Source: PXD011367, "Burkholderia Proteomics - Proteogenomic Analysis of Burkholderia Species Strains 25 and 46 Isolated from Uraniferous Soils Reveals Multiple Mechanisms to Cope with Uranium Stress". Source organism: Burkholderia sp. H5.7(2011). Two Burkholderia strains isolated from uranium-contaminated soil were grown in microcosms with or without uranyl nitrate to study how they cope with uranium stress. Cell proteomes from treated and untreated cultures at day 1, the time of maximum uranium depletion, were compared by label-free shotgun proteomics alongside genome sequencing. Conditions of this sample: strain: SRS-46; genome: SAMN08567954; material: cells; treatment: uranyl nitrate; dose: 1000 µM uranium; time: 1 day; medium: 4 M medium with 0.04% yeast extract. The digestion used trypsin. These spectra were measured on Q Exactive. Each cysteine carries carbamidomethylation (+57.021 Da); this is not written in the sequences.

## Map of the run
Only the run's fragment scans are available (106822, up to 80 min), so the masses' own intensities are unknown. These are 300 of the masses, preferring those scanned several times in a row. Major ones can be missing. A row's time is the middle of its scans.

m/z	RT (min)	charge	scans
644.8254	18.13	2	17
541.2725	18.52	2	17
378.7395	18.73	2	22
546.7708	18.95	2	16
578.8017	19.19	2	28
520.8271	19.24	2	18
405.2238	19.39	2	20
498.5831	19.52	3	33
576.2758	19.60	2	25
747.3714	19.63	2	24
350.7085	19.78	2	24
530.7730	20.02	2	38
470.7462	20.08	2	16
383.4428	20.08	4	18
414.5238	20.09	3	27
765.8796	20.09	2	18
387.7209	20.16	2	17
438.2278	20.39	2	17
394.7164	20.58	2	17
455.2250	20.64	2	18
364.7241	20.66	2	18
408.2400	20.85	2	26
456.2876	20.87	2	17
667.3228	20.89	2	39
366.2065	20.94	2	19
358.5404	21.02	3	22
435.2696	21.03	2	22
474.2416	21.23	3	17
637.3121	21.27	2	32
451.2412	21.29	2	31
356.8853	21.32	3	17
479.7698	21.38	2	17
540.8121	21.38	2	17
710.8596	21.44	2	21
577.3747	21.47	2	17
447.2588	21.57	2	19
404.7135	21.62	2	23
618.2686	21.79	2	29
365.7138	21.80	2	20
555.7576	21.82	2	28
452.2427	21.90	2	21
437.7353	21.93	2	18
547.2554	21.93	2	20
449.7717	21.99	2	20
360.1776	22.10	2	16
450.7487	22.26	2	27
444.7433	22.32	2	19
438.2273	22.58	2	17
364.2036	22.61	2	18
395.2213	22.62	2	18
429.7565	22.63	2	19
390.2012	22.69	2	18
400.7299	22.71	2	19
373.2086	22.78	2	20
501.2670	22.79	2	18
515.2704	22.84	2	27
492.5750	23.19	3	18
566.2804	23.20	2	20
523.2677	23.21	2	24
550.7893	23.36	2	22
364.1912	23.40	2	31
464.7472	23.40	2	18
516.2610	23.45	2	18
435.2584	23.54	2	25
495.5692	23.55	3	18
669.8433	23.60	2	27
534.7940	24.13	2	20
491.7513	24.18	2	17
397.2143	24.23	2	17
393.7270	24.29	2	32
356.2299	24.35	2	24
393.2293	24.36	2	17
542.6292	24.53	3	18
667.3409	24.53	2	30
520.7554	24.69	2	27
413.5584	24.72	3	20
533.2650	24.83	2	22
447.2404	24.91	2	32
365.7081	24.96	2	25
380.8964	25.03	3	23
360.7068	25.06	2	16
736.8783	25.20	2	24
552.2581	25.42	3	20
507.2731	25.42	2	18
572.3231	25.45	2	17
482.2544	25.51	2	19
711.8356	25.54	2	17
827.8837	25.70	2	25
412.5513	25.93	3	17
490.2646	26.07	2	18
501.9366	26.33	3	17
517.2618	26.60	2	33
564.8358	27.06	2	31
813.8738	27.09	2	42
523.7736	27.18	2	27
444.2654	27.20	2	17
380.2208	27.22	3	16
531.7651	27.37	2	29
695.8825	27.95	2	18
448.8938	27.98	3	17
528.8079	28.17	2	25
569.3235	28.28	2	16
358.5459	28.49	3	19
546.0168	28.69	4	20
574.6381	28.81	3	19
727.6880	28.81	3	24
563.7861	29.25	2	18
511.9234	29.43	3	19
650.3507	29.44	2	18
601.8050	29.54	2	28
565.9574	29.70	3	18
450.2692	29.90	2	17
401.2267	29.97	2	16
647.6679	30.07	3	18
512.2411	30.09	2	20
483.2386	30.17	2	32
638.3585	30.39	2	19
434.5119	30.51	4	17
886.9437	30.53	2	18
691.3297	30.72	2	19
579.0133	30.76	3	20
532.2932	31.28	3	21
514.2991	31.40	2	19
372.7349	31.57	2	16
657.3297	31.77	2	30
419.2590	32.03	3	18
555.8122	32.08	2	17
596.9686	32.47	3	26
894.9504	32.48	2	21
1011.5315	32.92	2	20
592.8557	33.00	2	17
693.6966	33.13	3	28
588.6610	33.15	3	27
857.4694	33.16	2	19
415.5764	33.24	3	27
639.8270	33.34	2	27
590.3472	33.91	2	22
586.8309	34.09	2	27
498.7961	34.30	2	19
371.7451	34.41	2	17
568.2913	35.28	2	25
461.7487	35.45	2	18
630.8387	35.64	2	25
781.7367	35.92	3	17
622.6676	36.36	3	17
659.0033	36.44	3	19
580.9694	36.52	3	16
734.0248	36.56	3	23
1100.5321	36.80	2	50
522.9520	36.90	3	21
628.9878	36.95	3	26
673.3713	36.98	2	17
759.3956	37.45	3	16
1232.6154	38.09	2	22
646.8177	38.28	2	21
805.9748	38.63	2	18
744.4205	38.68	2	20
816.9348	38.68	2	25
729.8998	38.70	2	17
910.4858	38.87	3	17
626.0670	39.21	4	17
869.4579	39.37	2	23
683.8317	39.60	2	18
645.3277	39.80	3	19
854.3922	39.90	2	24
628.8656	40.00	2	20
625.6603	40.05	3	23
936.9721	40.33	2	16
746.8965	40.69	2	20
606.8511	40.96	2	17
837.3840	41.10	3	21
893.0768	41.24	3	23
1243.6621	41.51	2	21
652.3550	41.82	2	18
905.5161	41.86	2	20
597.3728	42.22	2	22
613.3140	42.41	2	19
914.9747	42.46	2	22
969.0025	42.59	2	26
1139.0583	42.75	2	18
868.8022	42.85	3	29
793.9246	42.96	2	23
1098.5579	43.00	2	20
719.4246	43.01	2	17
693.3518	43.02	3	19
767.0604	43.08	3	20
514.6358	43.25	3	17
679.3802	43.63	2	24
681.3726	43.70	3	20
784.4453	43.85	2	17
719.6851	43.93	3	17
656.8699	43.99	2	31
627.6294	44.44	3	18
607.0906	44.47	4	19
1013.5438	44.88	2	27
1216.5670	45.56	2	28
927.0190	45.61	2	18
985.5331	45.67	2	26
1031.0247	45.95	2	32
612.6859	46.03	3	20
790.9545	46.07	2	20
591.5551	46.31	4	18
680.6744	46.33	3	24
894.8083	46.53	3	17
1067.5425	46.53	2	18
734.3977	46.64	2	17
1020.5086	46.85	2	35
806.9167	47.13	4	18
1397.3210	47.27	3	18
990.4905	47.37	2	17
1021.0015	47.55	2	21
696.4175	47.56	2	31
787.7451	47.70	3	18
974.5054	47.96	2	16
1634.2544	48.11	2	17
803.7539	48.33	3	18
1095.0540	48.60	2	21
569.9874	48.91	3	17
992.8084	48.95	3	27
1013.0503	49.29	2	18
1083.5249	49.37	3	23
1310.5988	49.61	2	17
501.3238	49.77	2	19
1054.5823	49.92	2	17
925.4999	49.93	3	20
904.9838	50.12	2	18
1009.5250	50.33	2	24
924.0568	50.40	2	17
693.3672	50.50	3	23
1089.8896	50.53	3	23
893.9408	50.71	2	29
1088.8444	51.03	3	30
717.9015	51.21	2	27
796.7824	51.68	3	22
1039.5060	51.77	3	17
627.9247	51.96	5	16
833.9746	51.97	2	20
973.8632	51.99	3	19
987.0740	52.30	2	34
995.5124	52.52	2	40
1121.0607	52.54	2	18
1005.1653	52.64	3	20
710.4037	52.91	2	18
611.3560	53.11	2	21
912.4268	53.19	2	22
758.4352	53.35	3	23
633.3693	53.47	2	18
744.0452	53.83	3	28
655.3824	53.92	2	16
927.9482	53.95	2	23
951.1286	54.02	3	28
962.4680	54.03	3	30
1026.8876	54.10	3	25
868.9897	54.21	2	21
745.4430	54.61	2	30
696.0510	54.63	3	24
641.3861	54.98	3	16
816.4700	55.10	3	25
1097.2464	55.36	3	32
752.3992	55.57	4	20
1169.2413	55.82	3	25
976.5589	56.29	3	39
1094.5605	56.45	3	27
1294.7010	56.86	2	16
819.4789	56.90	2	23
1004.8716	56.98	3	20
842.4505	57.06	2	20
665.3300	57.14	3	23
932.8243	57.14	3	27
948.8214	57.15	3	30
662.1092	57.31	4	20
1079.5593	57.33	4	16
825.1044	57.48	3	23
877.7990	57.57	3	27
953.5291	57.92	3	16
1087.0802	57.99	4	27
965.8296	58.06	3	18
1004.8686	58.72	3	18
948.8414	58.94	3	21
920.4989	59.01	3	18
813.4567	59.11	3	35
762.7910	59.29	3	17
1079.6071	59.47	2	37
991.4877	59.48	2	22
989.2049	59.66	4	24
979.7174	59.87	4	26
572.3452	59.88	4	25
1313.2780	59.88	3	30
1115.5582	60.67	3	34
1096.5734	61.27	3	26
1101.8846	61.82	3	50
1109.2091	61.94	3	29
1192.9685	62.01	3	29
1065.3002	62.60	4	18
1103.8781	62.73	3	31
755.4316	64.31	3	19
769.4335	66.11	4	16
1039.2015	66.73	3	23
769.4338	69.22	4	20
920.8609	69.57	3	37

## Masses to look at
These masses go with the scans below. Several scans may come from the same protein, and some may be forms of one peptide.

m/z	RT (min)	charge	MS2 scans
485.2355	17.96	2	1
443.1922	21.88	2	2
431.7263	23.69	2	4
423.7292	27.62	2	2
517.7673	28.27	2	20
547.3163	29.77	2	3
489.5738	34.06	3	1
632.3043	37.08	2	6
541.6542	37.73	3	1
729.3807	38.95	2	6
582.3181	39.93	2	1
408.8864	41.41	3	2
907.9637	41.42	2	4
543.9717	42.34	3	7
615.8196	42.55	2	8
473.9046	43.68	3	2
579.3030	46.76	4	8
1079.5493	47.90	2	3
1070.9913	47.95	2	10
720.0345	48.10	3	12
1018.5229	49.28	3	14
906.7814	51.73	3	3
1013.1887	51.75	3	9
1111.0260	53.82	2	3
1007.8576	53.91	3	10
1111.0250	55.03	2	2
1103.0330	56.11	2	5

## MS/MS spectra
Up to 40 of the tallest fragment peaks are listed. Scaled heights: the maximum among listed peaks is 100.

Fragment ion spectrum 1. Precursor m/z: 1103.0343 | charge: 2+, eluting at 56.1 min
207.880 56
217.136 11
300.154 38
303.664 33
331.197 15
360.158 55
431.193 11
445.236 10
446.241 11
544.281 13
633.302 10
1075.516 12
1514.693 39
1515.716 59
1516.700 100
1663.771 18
Match: MLDLAFPDDIAEQLGMNPSK (confidence 90%)
From: DNA-directed RNA polymerase subunit beta (rpoB, A0A0J5VT28, Burkholderia cepacia)
Peaks accounted for: 360.158 is b3, 1514.693 is y14, 300.154 is int DLA, 331.197 is y3, 544.281 is b5, 217.136 is a2, 431.193 is int AFPD, 633.302 is y6, 445.236 is y4

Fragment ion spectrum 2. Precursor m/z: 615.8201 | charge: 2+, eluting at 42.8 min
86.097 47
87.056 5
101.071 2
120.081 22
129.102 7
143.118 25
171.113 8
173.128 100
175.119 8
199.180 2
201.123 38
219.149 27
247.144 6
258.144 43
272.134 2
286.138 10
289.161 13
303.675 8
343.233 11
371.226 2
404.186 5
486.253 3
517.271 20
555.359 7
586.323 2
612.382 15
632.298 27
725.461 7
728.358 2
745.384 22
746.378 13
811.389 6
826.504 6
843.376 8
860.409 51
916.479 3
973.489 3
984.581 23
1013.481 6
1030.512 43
Match: SLGIDIDLDRN (confidence 99%)
From: DNA-directed RNA polymerase subunit beta (rpoB, A0A0J5VT28, Burkholderia cepacia)
Peaks accounted for: 173.128 is a2, 860.409 is y7, 86.097 is L/I immonium, 1030.512 is y9, 258.144 is b3, 201.123 is b2, 632.298 is y5, 143.118 is int LG-28, 745.384 is y6, 517.271 is y4, 289.161 is y2, 343.233 is a4, 286.138 is int GID, 171.113 is int LG, 843.376 is y7-17, 1013.481 is y9-17, 404.186 is y3, 87.056 is N immonium, 973.489 is y8, 486.253 is b5, 272.134 is y2-17, 371.226 is b4, 728.358 is y6-17
Looks chimeric with: FVGTTLGPLAVR (2+), giving 175.119 is y1, 247.144 is b2, 555.359 is y5, 612.382 is y6, 725.461 is y7, 984.581 is y10

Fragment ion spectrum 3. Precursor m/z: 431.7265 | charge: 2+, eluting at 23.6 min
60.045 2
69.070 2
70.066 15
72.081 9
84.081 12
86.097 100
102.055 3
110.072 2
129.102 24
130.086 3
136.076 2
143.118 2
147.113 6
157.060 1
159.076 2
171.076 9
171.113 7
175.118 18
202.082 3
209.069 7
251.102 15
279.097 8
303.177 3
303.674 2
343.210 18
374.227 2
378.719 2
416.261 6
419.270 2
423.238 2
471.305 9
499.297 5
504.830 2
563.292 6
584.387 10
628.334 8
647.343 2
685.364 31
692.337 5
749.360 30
Match: IGEM[+15.9949]LQR (confidence 99%)
From: DNA-directed RNA polymerase subunit beta (rpoB, A0A0J5VT28, Burkholderia cepacia)
Peaks accounted for: 86.097 is L/I immonium, 685.364 is y6-64, 749.360 is y6, 175.118 is y1, 171.113 is b2, 563.292 is y4, 416.261 is y3, 499.297 is y4-64, 692.337 is y5, 102.055 is E immonium, 303.177 is y2, 143.118 is a2

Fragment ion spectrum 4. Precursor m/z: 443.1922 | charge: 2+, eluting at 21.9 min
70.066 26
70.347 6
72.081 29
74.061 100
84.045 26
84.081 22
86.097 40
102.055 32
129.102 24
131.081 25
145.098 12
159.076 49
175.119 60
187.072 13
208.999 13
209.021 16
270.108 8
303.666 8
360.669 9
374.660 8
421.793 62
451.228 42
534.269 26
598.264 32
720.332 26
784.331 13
Match: TGEM[+15.9949]FER (confidence 99%)
From: DNA-directed RNA polymerase subunit beta (rpoB, A0A0J5VT28, Burkholderia cepacia)
Peaks accounted for: 74.061 is a1, 175.119 is y1, 159.076 is b2, 451.228 is y3, 102.055 is E immonium, 598.264 is y4, 534.269 is y4-64, 720.332 is y6-64, 84.045 is E-18 immonium, 131.081 is a2, 187.072 is int GE, 784.331 is y6, 270.108 is b3-18

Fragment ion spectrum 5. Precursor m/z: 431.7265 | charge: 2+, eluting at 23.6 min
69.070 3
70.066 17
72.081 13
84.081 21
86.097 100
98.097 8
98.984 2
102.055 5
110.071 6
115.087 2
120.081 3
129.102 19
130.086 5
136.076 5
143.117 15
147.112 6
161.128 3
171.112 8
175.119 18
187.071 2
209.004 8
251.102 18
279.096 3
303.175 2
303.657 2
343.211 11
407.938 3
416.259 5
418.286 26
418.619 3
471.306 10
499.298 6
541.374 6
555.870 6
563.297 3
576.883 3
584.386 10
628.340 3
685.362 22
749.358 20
Same precursor as scan 3 and at about the same time. The peaks in common include scan 3's b2, y1, y2, y3, y4 and y6.
Match: IGEM[+15.9949]LQR (confidence 99%)
From: DNA-directed RNA polymerase subunit beta (rpoB, A0A0J5VT28, Burkholderia cepacia)
Peaks accounted for: 86.097 is L/I immonium, 685.362 is y6-64, 749.358 is y6, 175.119 is y1, 143.117 is a2, 171.112 is b2, 499.298 is y4-64, 416.259 is y3, 102.055 is E immonium, 563.297 is y4, 628.340 is y5-64, 303.175 is y2

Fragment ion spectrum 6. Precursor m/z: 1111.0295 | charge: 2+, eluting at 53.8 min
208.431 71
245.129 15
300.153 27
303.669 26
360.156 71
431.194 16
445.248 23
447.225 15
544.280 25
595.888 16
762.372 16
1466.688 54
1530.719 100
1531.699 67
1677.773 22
Match: MLDLAFPDDIAEQLGM[+15.9949]NPSK (confidence 90%)
From: DNA-directed RNA polymerase subunit beta (rpoB, A0A0J5VT28, Burkholderia cepacia)
Peaks accounted for: 1530.719 is y14, 360.156 is b3, 300.153 is int DLA, 544.280 is b5, 445.248 is y4, 1677.773 is y15, 431.194 is int AFPD, 762.372 is y7, 447.225 is int DLAF, 245.129 is b2

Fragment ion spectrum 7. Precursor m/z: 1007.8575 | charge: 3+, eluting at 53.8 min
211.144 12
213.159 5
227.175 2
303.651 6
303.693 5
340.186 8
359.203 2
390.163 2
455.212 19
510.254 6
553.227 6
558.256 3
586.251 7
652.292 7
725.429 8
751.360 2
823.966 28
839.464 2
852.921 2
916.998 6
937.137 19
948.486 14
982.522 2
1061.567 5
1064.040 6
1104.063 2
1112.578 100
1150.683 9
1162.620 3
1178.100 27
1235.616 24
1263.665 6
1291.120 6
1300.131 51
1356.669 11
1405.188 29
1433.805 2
Match: IVPIEDMPYMADGRPADVVLNPLGVPSR (confidence 99%)
From: DNA-directed RNA polymerase subunit beta (rpoB, A0A0J5VT28, Burkholderia cepacia)
Peaks accounted for: 1112.578 is y21(2+), 1300.131 is y24(2+), 1405.188 is y26(2+), 823.966 is y16(2+), 1178.100 is y22(2+), 1235.616 is y23(2+), 937.137 is y26(3+), 455.212 is int PIED, 211.144 is int PI, 1356.669 is y25(2+), 1150.683 is y11, 340.186 is int PIE, 725.429 is y7, 586.251 is int PIEDM, 916.998 is y18(2+), 1064.040 is y20(2+), 1291.120 is y24-18(2+), 213.159 is b2, 982.522 is y19(2+), 1433.805 is y14, 839.464 is y8, 359.203 is y3, 1104.063 is y21-17(2+)

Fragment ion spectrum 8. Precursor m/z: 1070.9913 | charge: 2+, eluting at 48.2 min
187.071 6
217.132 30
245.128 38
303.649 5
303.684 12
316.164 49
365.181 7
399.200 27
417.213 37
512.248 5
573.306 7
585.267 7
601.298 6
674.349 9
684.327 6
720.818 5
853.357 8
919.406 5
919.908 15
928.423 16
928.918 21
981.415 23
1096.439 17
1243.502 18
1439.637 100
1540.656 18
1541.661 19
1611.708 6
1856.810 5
Match: EGVPFATPVFDGATEEE[+14.0157]M[+15.9949]GK (confidence 15%); or EGVPFATPVFDGATEE[+14.0157]EM[+15.9949]GK (confidence 10%); or EGVPFATPVFDGATE[+14.0157]EEM[+15.9949]GK (confidence 10%); or none of these (confidence 65%)
Same sequence; the site is what is uncertain.
From: DNA-directed RNA polymerase subunit beta (rpoB, A0A0J5VT28, Burkholderia cepacia), if the peptide is right
Peaks accounted for under the best match: 1439.637 is y13, 316.164 is int PFA, 245.128 is int PF, 417.213 is int PFAT, 217.132 is int PF-28, 981.415 is y9, 928.918 is y17(2+) 13C, 1541.661 is y14 13C, 1540.656 is y14, 1243.502 is y11, 1096.439 is y10, 928.423 is y17(2+), 919.908 is y17-17(2+), 853.357 is y7, 365.181 is b4-18, 684.327 is b7-18, 1611.708 is y15, 187.071 is b2, 601.298 is b6, 919.406 is y17-18(2+), 512.248 is b5-18

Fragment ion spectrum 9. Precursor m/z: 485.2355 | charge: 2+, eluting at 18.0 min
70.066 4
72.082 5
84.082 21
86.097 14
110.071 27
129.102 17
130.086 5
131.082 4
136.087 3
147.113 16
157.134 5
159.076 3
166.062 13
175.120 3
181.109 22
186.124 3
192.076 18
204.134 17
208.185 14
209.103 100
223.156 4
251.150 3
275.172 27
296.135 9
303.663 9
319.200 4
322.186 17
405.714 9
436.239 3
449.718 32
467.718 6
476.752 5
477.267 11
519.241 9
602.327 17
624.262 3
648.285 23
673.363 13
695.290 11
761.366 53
Match: AHLEEDAGK (confidence 99%)
From: Aspartyl/glutamyl-tRNA(Asn/Gln) amidotransferase subunit B (gatB, A0A2S8J537, Burkholderia cepacia)
Peaks accounted for: 209.103 is b2, 761.366 is y7, 449.718 is y8(2+), 275.172 is y3, 110.071 is H immonium, 648.285 is y6, 181.109 is a2, 84.082 is K-17 immonium, 129.102 is y1-18, 322.186 is b3, 204.134 is y2, 147.113 is y1, 86.097 is L/I immonium, 519.241 is y5, 130.086 is y1-17, 223.156 is int HL-28, 251.150 is int HL, 186.124 is y2-18

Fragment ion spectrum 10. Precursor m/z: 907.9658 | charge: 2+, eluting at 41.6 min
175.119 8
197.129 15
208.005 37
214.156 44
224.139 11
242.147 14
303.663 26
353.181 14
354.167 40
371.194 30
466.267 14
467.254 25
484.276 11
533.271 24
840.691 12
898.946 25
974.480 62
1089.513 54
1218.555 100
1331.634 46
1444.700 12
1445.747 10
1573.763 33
Match: QIELIEDGGEVVQETR (confidence 99%)
From: Aspartyl/glutamyl-tRNA(Asn/Gln) amidotransferase subunit B (gatB, A0A2S8J537, Burkholderia cepacia)
Peaks accounted for: 1218.555 is y11, 974.480 is y9, 1089.513 is y10, 1331.634 is y12, 214.156 is a2, 354.167 is b3-17, 1573.763 is y14, 371.194 is b3, 467.254 is b4-17, 898.946 is precursor-18(2+), 533.271 is y4, 466.267 is b4-18, 242.147 is b2, 353.181 is b3-18, 1444.700 is y13, 224.139 is b2-18, 484.276 is b4, 175.119 is y1

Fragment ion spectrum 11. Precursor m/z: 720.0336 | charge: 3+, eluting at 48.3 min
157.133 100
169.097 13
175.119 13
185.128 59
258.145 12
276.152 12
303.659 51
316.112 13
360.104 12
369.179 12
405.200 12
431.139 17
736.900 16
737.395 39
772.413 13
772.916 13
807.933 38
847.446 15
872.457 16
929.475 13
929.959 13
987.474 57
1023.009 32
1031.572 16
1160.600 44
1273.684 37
Match: LADDEAAAQLEAIKNSIEEK (confidence 99%)
From: DNA-directed RNA polymerase subunit beta (rpoB, A0A0J5VT28, Burkholderia cepacia)
Peaks accounted for: 157.133 is a2, 185.128 is b2, 987.474 is y18(2+), 1160.600 is y10, 807.933 is y15(2+), 1273.684 is y11, 1023.009 is y19(2+), 431.139 is int ADDE, 736.900 is y13(2+), 872.457 is y16(2+), 1031.572 is y9, 847.446 is y7, 772.916 is y14(2+) 13C, 316.112 is int DEA, 772.413 is y14(2+), 929.959 is y17(2+), 258.145 is y2-18, 360.104 is int DDE, 405.200 is y3, 276.152 is y2

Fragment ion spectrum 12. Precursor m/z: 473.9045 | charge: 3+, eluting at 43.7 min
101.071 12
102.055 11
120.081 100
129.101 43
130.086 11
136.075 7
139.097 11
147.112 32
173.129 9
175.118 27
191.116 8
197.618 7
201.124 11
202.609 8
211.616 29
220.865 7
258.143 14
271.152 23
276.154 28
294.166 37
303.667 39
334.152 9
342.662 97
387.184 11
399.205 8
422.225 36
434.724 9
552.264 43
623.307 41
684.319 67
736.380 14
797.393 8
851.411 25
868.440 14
Match: RHQFDLAFEEK (confidence 99%)
From: DNA-directed RNA polymerase subunit beta (rpoB, A0A0J5VT28, Burkholderia cepacia)
Peaks accounted for: 120.081 is F immonium, 342.662 is b5(2+), 684.319 is b5, 552.264 is y4, 129.101 is y1-18, 623.307 is y5, 294.166 is b2, 422.225 is b3, 147.112 is y1, 211.616 is b3(2+), 276.154 is y2, 851.411 is y7, 258.143 is y2-18, 736.380 is y6, 868.440 is b7, 101.071 is Q immonium, 130.086 is y1-17, 387.184 is y3-18, 102.055 is E immonium, 434.724 is b7(2+), 334.152 is b5-17(2+), 202.609 is b3-18(2+), 399.205 is b6(2+)

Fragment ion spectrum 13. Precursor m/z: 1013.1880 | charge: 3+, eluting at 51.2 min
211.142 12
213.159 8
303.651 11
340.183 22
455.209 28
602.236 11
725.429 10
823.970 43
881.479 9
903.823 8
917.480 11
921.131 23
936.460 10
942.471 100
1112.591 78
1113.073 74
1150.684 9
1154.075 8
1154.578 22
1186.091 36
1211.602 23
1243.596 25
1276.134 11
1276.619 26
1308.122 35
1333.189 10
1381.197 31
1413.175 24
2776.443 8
Relative to scan 7, the neutral mass is about 15.99 Da heavier. Shared peaks include that scan's b2, y7, y11, y16(2+) and y21(2+). Moved by the same mass, divided by the ion's charge: scan 7's y22(2+) to 1186.091, y23(2+) to 1243.596, y24(2+) to 1308.122, y26(2+) to 1413.175, y26(3+) to 942.471.
Match: IVPIEDM[+15.9949]PYMADGRPADVVLNPLGVPSR (confidence 85%); or none of these (confidence 15%)
From: DNA-directed RNA polymerase subunit beta (rpoB, A0A0J5VT28, Burkholderia cepacia)
Peaks accounted for: 942.471 is y26(3+), 1112.591 is y21(2+), 823.970 is y16(2+), 1186.091 is y22(2+), 1308.122 is y24(2+), 1381.197 is y26-64(2+), 455.209 is int PIED, 1276.619 is b11, 1243.596 is y23(2+), 1413.175 is y26(2+), 1211.602 is y23-64(2+), 340.183 is int PIE, 211.142 is int PI, 1276.134 is y24-64(2+), 725.429 is y7, 1150.684 is y11, 881.479 is y17(2+), 213.159 is b2, 2776.443 is b26

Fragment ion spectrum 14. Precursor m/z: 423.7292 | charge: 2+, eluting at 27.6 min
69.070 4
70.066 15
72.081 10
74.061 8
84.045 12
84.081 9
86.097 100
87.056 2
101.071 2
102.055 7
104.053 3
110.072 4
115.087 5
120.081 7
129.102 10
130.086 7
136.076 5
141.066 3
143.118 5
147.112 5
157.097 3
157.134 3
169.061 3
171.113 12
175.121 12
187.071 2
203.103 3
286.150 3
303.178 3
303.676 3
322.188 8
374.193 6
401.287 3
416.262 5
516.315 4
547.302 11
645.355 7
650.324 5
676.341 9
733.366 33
Against scan 3, this peptide measures about 15.99 Da lighter. Shared peaks include scan 3's b2, y1, y2 and y3. Shifted by that mass: that scan's y4 to 547.302, y5 to 676.341, y6 to 733.366.
Match: IGEMLQR (confidence 99%)
From: DNA-directed RNA polymerase subunit beta (rpoB, A0A0J5VT28, Burkholderia cepacia)
Peaks accounted for: 86.097 is L/I immonium, 733.366 is y6, 171.113 is b2, 84.045 is E-18 immonium, 175.121 is y1, 547.302 is y4, 676.341 is y5, 102.055 is E immonium, 143.118 is a2, 416.262 is y3, 303.178 is y2, 286.150 is y2-17, 169.061 is int GE-18, 104.053 is M immonium, 187.071 is int GE, 101.071 is Q immonium

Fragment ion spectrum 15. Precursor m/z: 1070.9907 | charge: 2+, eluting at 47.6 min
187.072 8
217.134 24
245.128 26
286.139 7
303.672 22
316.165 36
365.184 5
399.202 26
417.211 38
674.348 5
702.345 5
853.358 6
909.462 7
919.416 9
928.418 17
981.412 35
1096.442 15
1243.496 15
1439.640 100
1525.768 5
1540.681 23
Match: EGVPFATPVFDGATEEE[+14.0157]M[+15.9949]GK (confidence 10%); or EGVPFATPVFDGATE[+14.0157]EEM[+15.9949]GK (confidence 10%); or EGVPFATPVFDGATEE[+14.0157]EM[+15.9949]GK (confidence 10%); or none of these (confidence 70%)
Same sequence; the site is what is uncertain.
From: DNA-directed RNA polymerase subunit beta (rpoB, A0A0J5VT28, Burkholderia cepacia), if the peptide is right
Peaks accounted for under the best match: 1439.640 is y13, 417.211 is int PFAT, 316.165 is int PFA, 981.412 is y9, 245.128 is int PF, 217.134 is int PF-28, 1540.681 is y14, 928.418 is y17(2+), 1243.496 is y11, 1096.442 is y10, 919.416 is y17-18(2+), 187.072 is b2, 286.139 is b3, 853.358 is y7, 702.345 is b7, 365.184 is b4-18, 674.348 is a7

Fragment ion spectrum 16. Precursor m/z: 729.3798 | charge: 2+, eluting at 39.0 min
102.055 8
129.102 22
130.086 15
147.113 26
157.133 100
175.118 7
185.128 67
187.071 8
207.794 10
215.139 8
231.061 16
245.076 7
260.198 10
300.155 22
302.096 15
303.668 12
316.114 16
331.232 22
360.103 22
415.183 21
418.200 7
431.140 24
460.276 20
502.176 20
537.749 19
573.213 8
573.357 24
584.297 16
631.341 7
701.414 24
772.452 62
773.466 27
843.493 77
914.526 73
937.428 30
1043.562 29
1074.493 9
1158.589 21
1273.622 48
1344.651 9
Against scan 11, the neutral mass is about 700.33 Da lighter. Recurring here: that scan's b2. Shifted by that mass: that scan's y7 to 147.113 (y1 here), y9 to 331.232 (y3 here), y10 to 460.276 (y4 here), y11 to 573.357 (y5 here).
Match: LADDEAAAQLEAIK (confidence 99%)
From: DNA-directed RNA polymerase subunit beta (rpoB, A0A0J5VT28, Burkholderia cepacia)
Peaks accounted for: 157.133 is a2, 843.493 is y8, 914.526 is y9, 185.128 is b2, 772.452 is y7, 1273.622 is y12, 1043.562 is y10, 147.113 is y1, 431.140 is int ADDE, 701.414 is y6, 573.357 is y5, 360.103 is int DDE, 129.102 is y1-18, 300.155 is b3, 331.232 is y3, 1158.589 is y11, 415.183 is b4, 460.276 is y4, 231.061 is int DD, 316.114 is int DEA, 302.096 is int ADD, 130.086 is y1-17, 260.198 is y2, 1344.651 is y13, 187.071 is int AD, 102.055 is E immonium, 245.076 is int DE

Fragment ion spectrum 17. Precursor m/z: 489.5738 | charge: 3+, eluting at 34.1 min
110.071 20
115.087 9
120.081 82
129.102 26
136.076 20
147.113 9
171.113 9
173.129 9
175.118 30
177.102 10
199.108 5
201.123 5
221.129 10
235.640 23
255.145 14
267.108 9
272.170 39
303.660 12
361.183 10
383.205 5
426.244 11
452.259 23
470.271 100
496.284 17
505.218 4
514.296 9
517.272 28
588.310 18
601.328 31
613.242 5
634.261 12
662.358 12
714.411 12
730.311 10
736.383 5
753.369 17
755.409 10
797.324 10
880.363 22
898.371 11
Match: GFYHEYTVPTPR (confidence 99%)
From: Ribonuclease (WI38_10880, A0A102N354, Burkholderia ubonensis)
Peaks accounted for: 470.271 is y4, 120.081 is F immonium, 272.170 is y2, 175.118 is y1, 452.259 is y4-18, 235.640 is y4(2+), 880.363 is b7-18, 136.076 is Y immonium, 110.071 is H immonium, 255.145 is y2-17, 634.261 is b5, 898.371 is b7, 177.102 is a2, 797.324 is b6, 173.129 is int TV-28, 171.113 is int PT-28, 267.108 is int HE, 199.108 is int PT, 201.123 is int TV, 505.218 is b4

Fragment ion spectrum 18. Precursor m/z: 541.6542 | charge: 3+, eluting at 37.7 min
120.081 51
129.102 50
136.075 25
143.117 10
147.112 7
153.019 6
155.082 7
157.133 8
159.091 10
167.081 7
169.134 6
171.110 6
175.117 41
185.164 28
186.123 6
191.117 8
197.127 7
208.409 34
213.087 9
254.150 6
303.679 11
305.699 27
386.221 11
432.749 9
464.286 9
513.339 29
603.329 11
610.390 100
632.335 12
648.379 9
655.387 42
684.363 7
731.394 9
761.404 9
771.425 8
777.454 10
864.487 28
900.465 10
Match: KKLTQGDELPPGVLK (confidence 90%)
From: DNA-directed RNA polymerase subunit beta (rpoB, A0A0J5VT28, Burkholderia cepacia)
Peaks accounted for: 610.390 is y6, 129.102 is b2(2+), 513.339 is y5, 305.699 is y6(2+), 386.221 is b7(2+), 464.286 is int PPGVL, 771.425 is b7, 147.112 is y1, 254.150 is int PGV

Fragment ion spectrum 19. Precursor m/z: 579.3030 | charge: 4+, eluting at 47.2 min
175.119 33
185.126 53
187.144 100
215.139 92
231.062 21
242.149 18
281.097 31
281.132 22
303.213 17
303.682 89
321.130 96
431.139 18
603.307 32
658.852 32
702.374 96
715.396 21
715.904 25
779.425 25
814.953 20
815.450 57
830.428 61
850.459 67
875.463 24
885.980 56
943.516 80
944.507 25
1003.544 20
Against scan 11, this peptide measures about 156.10 Da heavier. The peaks in common include scan 11's b2. Moved by the same mass, divided by the ion's charge: scan 11's y7 to 1003.544 (y8 here), y13(2+) to 814.953 (y14(2+) here), y14(2+) to 850.459 (y15(2+) here), y15(2+) to 885.980 (y16(2+) here).
Match: LADDEAAAQLEAIKNSIEEKR (confidence 99%)
From: DNA-directed RNA polymerase subunit beta (rpoB, A0A0J5VT28, Burkholderia cepacia)
Peaks accounted for: 850.459 is y15(2+), 885.980 is y16(2+), 185.126 is b2, 175.119 is y1, 658.852 is y11(2+), 779.425 is y13(2+), 715.904 is y12(2+) 13C, 875.463 is y7, 715.396 is y12(2+), 814.953 is y14(2+), 1003.544 is y8, 431.139 is int ADDE, 303.213 is y2

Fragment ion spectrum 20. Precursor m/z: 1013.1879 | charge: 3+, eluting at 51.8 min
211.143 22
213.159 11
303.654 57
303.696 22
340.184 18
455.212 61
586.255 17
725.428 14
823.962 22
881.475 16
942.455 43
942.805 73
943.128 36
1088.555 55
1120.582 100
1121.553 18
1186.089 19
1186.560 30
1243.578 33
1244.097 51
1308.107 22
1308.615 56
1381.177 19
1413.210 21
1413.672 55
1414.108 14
Same precursor as scan 13. A modification may sit on another residue here, which would move the fragments between the two sites. Recurring here: that scan's b2, y7, y16(2+), y17(2+), y22(2+) and y24(2+).
Match: IVPIEDMPYM[+15.9949]ADGRPADVVLNPLGVPSR (confidence 55%); or none of these (confidence 45%)
From: DNA-directed RNA polymerase subunit beta (rpoB, A0A0J5VT28, Burkholderia cepacia), if the peptide is right
Peaks accounted for: 1120.582 is y21(2+), 455.212 is int PIED, 1308.615 is y24(2+) 13C, 1308.107 is y24(2+), 823.962 is y16(2+), 1413.210 is y26(2+), 1186.089 is y22(2+), 340.184 is int PIE, 586.255 is int PIEDM, 881.475 is y17(2+), 725.428 is y7, 213.159 is b2

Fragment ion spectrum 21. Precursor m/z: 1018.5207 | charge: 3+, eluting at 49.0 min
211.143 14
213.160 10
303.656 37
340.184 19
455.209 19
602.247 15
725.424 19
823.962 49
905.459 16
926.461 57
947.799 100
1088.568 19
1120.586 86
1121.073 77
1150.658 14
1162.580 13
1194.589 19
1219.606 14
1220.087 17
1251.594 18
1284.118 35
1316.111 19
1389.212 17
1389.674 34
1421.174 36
Against scan 13, this peptide measures about 16.00 Da heavier. The peaks in common include scan 13's b2, y7 and y16(2+). Shifted by that mass, divided by the ion's charge: that scan's y21(2+) to 1120.586, y23(2+) to 1251.594, y24(2+) to 1316.111, y26(2+) to 1421.174.
Match: IVPIEDM[+15.9949]PYM[+15.9949]ADGRPADVVLNPLGVPSR (confidence 60%); or none of these (confidence 40%)
From: DNA-directed RNA polymerase subunit beta (rpoB, A0A0J5VT28, Burkholderia cepacia), if the peptide is right
Peaks accounted for: 1120.586 is y21(2+), 823.962 is y16(2+), 1421.174 is y26(2+), 1284.118 is y24-64(2+), 1316.111 is y24(2+), 725.424 is y7, 340.184 is int PIE, 1088.568 is y21-64(2+), 455.209 is int PIED, 1251.594 is y23(2+), 602.247 is int PIEDM[+15.9949], 213.160 is b2

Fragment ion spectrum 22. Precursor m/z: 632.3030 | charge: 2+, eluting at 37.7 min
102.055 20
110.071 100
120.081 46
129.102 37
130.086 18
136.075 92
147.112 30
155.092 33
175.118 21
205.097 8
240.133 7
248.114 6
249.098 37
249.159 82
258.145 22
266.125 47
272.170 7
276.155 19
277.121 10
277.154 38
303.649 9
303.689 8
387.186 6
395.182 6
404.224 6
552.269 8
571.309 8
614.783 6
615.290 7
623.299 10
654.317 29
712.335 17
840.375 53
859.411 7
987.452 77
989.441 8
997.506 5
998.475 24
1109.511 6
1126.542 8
Relative to scan 12, this peptide measures about 156.10 Da lighter. The peaks in common include that scan's y1, y2, y4 and y5. Shifted by that mass: that scan's b3 to 266.125 (b2 here), b7 to 712.335 (b6 here).
Match: HQFDLAFEEK (confidence 99%)
From: DNA-directed RNA polymerase subunit beta (rpoB, A0A0J5VT28, Burkholderia cepacia)
Peaks accounted for: 110.071 is H immonium, 266.125 is b2, 120.081 is F immonium, 129.102 is y1-18, 249.098 is b2-17, 147.112 is y1, 998.475 is y8, 258.145 is y2-18, 102.055 is E immonium, 276.155 is y2, 130.086 is y1-17, 712.335 is b6, 623.299 is y5, 552.269 is y4, 1126.542 is y9, 859.411 is b7, 1109.511 is y9-17, 395.182 is b3-18, 248.114 is b2-18, 387.186 is y3-18

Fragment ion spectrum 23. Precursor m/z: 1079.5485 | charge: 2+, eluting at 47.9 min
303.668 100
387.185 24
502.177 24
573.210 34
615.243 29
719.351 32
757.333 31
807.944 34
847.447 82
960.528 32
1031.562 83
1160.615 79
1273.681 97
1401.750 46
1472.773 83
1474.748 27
Same neutral mass as scan 11, in a different charge state and at about the same time. Recurring here: that scan's y7, y9, y10, y11 and y15(2+).
Match: LADDEAAAQLEAIKNSIEEK (confidence 90%)
From: DNA-directed RNA polymerase subunit beta (rpoB, A0A0J5VT28, Burkholderia cepacia)
Peaks accounted for: 1273.681 is y11, 1031.562 is y9, 1472.773 is y13, 847.447 is y7, 1160.615 is y10, 1401.750 is y12, 807.944 is y15(2+), 960.528 is y8, 719.351 is y6, 757.333 is b8, 387.185 is y3-18

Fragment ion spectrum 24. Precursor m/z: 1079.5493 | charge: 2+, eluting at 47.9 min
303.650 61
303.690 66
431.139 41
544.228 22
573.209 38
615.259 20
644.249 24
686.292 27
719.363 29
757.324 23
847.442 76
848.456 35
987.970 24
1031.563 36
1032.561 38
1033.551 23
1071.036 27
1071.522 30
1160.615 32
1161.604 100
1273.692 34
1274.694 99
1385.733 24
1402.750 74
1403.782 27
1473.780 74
Same precursor as scan 23 and at about the same time. Recurring here: scan 23's b8, y6, y7, y9, y10 and y11.
Match: LADDEAAAQLEAIKNSIEEK (confidence 90%)
From: DNA-directed RNA polymerase subunit beta (rpoB, A0A0J5VT28, Burkholderia cepacia)
Peaks accounted for: 847.442 is y7, 431.139 is int ADDE, 1032.561 is y9 13C, 1031.563 is y9, 1273.692 is y11, 1160.615 is y10, 719.363 is y6, 1071.036 is precursor-17(2+), 686.292 is b7, 757.324 is b8, 544.228 is b5, 615.259 is b6

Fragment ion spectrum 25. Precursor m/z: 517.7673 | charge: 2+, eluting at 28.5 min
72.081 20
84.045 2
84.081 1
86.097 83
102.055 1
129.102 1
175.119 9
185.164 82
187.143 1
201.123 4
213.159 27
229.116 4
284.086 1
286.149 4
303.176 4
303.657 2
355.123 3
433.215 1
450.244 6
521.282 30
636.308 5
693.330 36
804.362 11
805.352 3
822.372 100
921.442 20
Match: IVEGDAFQR (confidence 99%)
From: DNA-directed RNA polymerase subunit beta (rpoB, A0A0J5VT28, Burkholderia cepacia)
Peaks accounted for: 822.372 is y7, 86.097 is L/I immonium, 185.164 is a2, 693.330 is y6, 521.282 is y4, 213.159 is b2, 921.442 is y8, 72.081 is V immonium, 804.362 is y7-18, 175.119 is y1, 450.244 is y3, 636.308 is y5, 229.116 is int VE, 286.149 is y2-17, 303.176 is y2, 201.123 is int VE-28, 805.352 is y7-17, 84.045 is E-18 immonium, 102.055 is E immonium, 433.215 is y3-17

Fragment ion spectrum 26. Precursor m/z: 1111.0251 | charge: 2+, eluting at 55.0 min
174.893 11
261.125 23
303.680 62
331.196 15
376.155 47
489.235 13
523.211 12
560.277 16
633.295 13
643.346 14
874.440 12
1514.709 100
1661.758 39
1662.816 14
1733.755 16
Relative to scan 1, this peptide measures about 15.98 Da heavier. Recurring here: that scan's y3, y6 and y14. Shifted by that mass: scan 1's b5 to 560.277.
Match: M[+15.9949]LDLAFPDDIAEQLGMNPSK (confidence 90%)
From: DNA-directed RNA polymerase subunit beta (rpoB, A0A0J5VT28, Burkholderia cepacia)
Peaks accounted for: 1514.709 is y14, 376.155 is b3, 1661.758 is y15, 261.125 is b2, 560.277 is b5, 331.196 is y3, 633.295 is y6, 489.235 is b4, 874.440 is y8

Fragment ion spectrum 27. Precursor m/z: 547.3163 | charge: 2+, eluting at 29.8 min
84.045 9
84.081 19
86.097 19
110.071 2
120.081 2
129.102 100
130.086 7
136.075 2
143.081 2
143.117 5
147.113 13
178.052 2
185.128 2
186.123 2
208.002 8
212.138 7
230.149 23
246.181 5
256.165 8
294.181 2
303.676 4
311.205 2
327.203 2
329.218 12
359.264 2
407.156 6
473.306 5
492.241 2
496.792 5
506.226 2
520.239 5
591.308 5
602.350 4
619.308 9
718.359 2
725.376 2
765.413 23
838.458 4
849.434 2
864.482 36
Match: TKVYENLVK (confidence 99%)
From: DNA-directed RNA polymerase subunit beta (rpoB, A0A0J5VT28, Burkholderia cepacia)
Peaks accounted for: 129.102 is y1-18, 864.482 is y7, 765.413 is y6, 230.149 is b2, 84.081 is K-17 immonium, 86.097 is L/I immonium, 147.113 is y1, 329.218 is b3, 84.045 is E-18 immonium, 130.086 is y1-17, 212.138 is b2-18, 407.156 is int YEN, 473.306 is y4, 520.239 is int YENL, 246.181 is y2, 496.792 is y8(2+), 602.350 is y5, 311.205 is b3-18, 327.203 is int NLV, 136.075 is Y immonium, 359.264 is y3, 506.226 is int VYEN

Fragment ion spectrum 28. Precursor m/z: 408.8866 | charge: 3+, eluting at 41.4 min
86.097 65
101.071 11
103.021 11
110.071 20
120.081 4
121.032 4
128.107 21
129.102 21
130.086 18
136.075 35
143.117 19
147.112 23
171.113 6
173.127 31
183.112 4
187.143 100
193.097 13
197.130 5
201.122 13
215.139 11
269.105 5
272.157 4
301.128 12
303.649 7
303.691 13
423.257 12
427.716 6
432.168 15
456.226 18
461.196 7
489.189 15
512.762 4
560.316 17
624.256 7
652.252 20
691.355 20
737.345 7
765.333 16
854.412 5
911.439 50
Match: VTLGYMHYLK (confidence 99%)
From: DNA-directed RNA polymerase subunit beta (rpoB, A0A0J5VT28, Burkholderia cepacia)
Peaks accounted for: 187.143 is int TL-28, 86.097 is L/I immonium, 911.439 is y7, 136.075 is Y immonium, 173.127 is a2, 147.112 is y1, 129.102 is y1-18, 110.071 is H immonium, 691.355 is y5, 143.117 is int LG-28, 130.086 is y1-17, 456.226 is y7(2+), 560.316 is y4, 489.189 is int GYMH, 432.168 is int YMH, 201.122 is b2, 301.128 is int HY, 423.257 is y3, 215.139 is int TL, 171.113 is int LG, 427.716 is y6(2+), 854.412 is y6, 269.105 is int MH, 272.157 is int TLG, 183.112 is b2-18, 512.762 is y8(2+)

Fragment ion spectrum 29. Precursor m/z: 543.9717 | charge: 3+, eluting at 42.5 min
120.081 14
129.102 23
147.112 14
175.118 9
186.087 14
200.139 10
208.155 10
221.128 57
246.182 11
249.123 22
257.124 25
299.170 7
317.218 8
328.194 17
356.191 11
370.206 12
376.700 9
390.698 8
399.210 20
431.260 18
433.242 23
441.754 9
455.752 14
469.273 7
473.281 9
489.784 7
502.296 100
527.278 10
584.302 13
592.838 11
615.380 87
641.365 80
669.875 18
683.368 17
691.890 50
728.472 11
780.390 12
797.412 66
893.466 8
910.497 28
Match: none found

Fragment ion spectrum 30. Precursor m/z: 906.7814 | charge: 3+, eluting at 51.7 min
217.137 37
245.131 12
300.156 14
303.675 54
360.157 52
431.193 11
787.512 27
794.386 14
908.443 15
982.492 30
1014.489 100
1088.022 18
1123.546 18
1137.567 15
Match: MLDLAFPDDIAEQLGM[+15.9949]NPSKNQVR (confidence 90%)
From: DNA-directed RNA polymerase subunit beta (rpoB, A0A0J5VT28, Burkholderia cepacia)
Peaks accounted for: 1014.489 is y18(2+), 360.157 is b3, 217.137 is a2, 982.492 is y18-64(2+), 1123.546 is y20(2+), 1088.022 is y19(2+), 908.443 is y16(2+), 300.156 is int DLA, 245.131 is b2, 431.193 is int AFPD

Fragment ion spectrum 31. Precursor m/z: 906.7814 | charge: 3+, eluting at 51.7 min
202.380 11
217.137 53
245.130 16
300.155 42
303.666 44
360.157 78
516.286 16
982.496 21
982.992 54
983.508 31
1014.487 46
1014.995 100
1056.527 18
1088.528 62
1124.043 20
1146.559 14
The same precursor as scan 30 and at about the same time. Shared peaks include scan 30's b2, b3 and y18(2+).
Match: MLDLAFPDDIAEQLGM[+15.9949]NPSKNQVR (confidence 60%); or none of these (confidence 40%)
From: DNA-directed RNA polymerase subunit beta (rpoB, A0A0J5VT28, Burkholderia cepacia), if the peptide is right
Peaks accounted for: 1014.995 is y18(2+) 13C, 360.157 is b3, 217.137 is a2, 1014.487 is y18(2+), 300.155 is int DLA, 245.130 is b2, 516.286 is y4, 1146.559 is y10

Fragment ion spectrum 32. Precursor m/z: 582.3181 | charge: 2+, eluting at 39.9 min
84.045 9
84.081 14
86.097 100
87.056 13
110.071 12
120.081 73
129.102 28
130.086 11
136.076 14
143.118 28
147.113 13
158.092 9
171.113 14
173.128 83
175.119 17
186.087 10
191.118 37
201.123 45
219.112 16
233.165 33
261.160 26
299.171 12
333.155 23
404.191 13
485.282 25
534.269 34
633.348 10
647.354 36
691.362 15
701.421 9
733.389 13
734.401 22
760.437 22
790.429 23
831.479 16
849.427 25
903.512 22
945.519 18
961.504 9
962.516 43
Match: AFNALIGQAMK (confidence 99%)
From: Aspartyl/glutamyl-tRNA(Asn/Gln) amidotransferase subunit B (gatB, A0A2S8J537, Burkholderia cepacia)
Peaks accounted for: 86.097 is L/I immonium, 120.081 is F immonium, 191.118 is a2, 647.354 is y6, 534.269 is y5, 129.102 is y1-18, 143.118 is int IG-28, 333.155 is b3, 760.437 is y7, 945.519 is y9, 219.112 is b2, 831.479 is y8, 171.113 is int IG, 84.081 is K-17 immonium, 87.056 is N immonium, 147.113 is y1, 404.191 is b4, 299.171 is int NAL, 130.086 is y1-17, 186.087 is int NA, 158.092 is int NA-28, 84.045 is Q-17 immonium

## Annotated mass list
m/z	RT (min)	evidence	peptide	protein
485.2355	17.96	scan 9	AHLEEDAGK	gatB
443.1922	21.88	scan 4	TGEM[+15.9949]FER	rpoB
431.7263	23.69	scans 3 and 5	IGEM[+15.9949]LQR	rpoB
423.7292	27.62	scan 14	IGEMLQR	rpoB
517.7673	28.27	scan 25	IVEGDAFQR	rpoB
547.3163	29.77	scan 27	TKVYENLVK	rpoB
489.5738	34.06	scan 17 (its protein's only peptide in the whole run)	GFYHEYTVPTPR	Ribonuclease (A0A102N354) (rests on one peptide)
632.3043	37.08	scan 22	HQFDLAFEEK	rpoB
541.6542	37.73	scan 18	KKLTQGDELPPGVLK	rpoB
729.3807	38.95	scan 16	LADDEAAAQLEAIK	rpoB
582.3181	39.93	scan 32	AFNALIGQAMK	gatB
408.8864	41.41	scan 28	VTLGYMHYLK	rpoB
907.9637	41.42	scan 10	QIELIEDGGEVVQETR	gatB
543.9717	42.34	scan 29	unknown	-
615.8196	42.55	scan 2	SLGIDIDLDRN	rpoB
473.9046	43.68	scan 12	RHQFDLAFEEK	rpoB
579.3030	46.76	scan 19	LADDEAAAQLEAIKNSIEEKR	rpoB
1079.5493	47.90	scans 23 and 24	LADDEAAAQLEAIKNSIEEK	rpoB
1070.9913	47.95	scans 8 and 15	EGVPFATPVFDGATEEE[+14.0157]M[+15.9949]GK (only a guess)	rpoB, if the peptide is right
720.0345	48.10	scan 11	LADDEAAAQLEAIKNSIEEK	rpoB
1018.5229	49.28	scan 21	IVPIEDM[+15.9949]PYM[+15.9949]ADGRPADVVLNPLGVPSR (uncertain)	rpoB, if the peptide is right
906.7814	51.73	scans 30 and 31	MLDLAFPDDIAEQLGM[+15.9949]NPSKNQVR	rpoB
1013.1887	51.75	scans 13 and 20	IVPIEDM[+15.9949]PYMADGRPADVVLNPLGVPSR	rpoB
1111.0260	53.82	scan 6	MLDLAFPDDIAEQLGM[+15.9949]NPSK	rpoB
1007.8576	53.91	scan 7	IVPIEDMPYMADGRPADVVLNPLGVPSR	rpoB
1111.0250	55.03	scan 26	M[+15.9949]LDLAFPDDIAEQLGMNPSK	rpoB
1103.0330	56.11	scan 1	MLDLAFPDDIAEQLGMNPSK	rpoB

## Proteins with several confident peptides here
- Scans 1, 2, 3, 4, 5, 6, 7, 11, 12, 13, 14, 16, 18, 19, 22, 23, 24, 25, 26, 27, 28 and 30: 15 peptides of DNA-directed RNA polymerase subunit beta (rpoB, A0A0J5VT28, Burkholderia cepacia). These scans cover residues 972-980, 1021-1051, 1053-1067, 1098-1125, 1147-1153, 1214-1237, 1243-1249, 1251-1260, 1328-1336 and 1358-1368 of its 1368 residues. Scans 8, 15, 20, 21 and 31 may belong here too.
- Scans 9, 10 and 32: 3 peptides of Aspartyl/glutamyl-tRNA(Asn/Gln) amidotransferase subunit B (gatB, A0A2S8J537, Burkholderia cepacia). These scans cover residues 130-138, 242-257 and 460-470 of its 490 residues.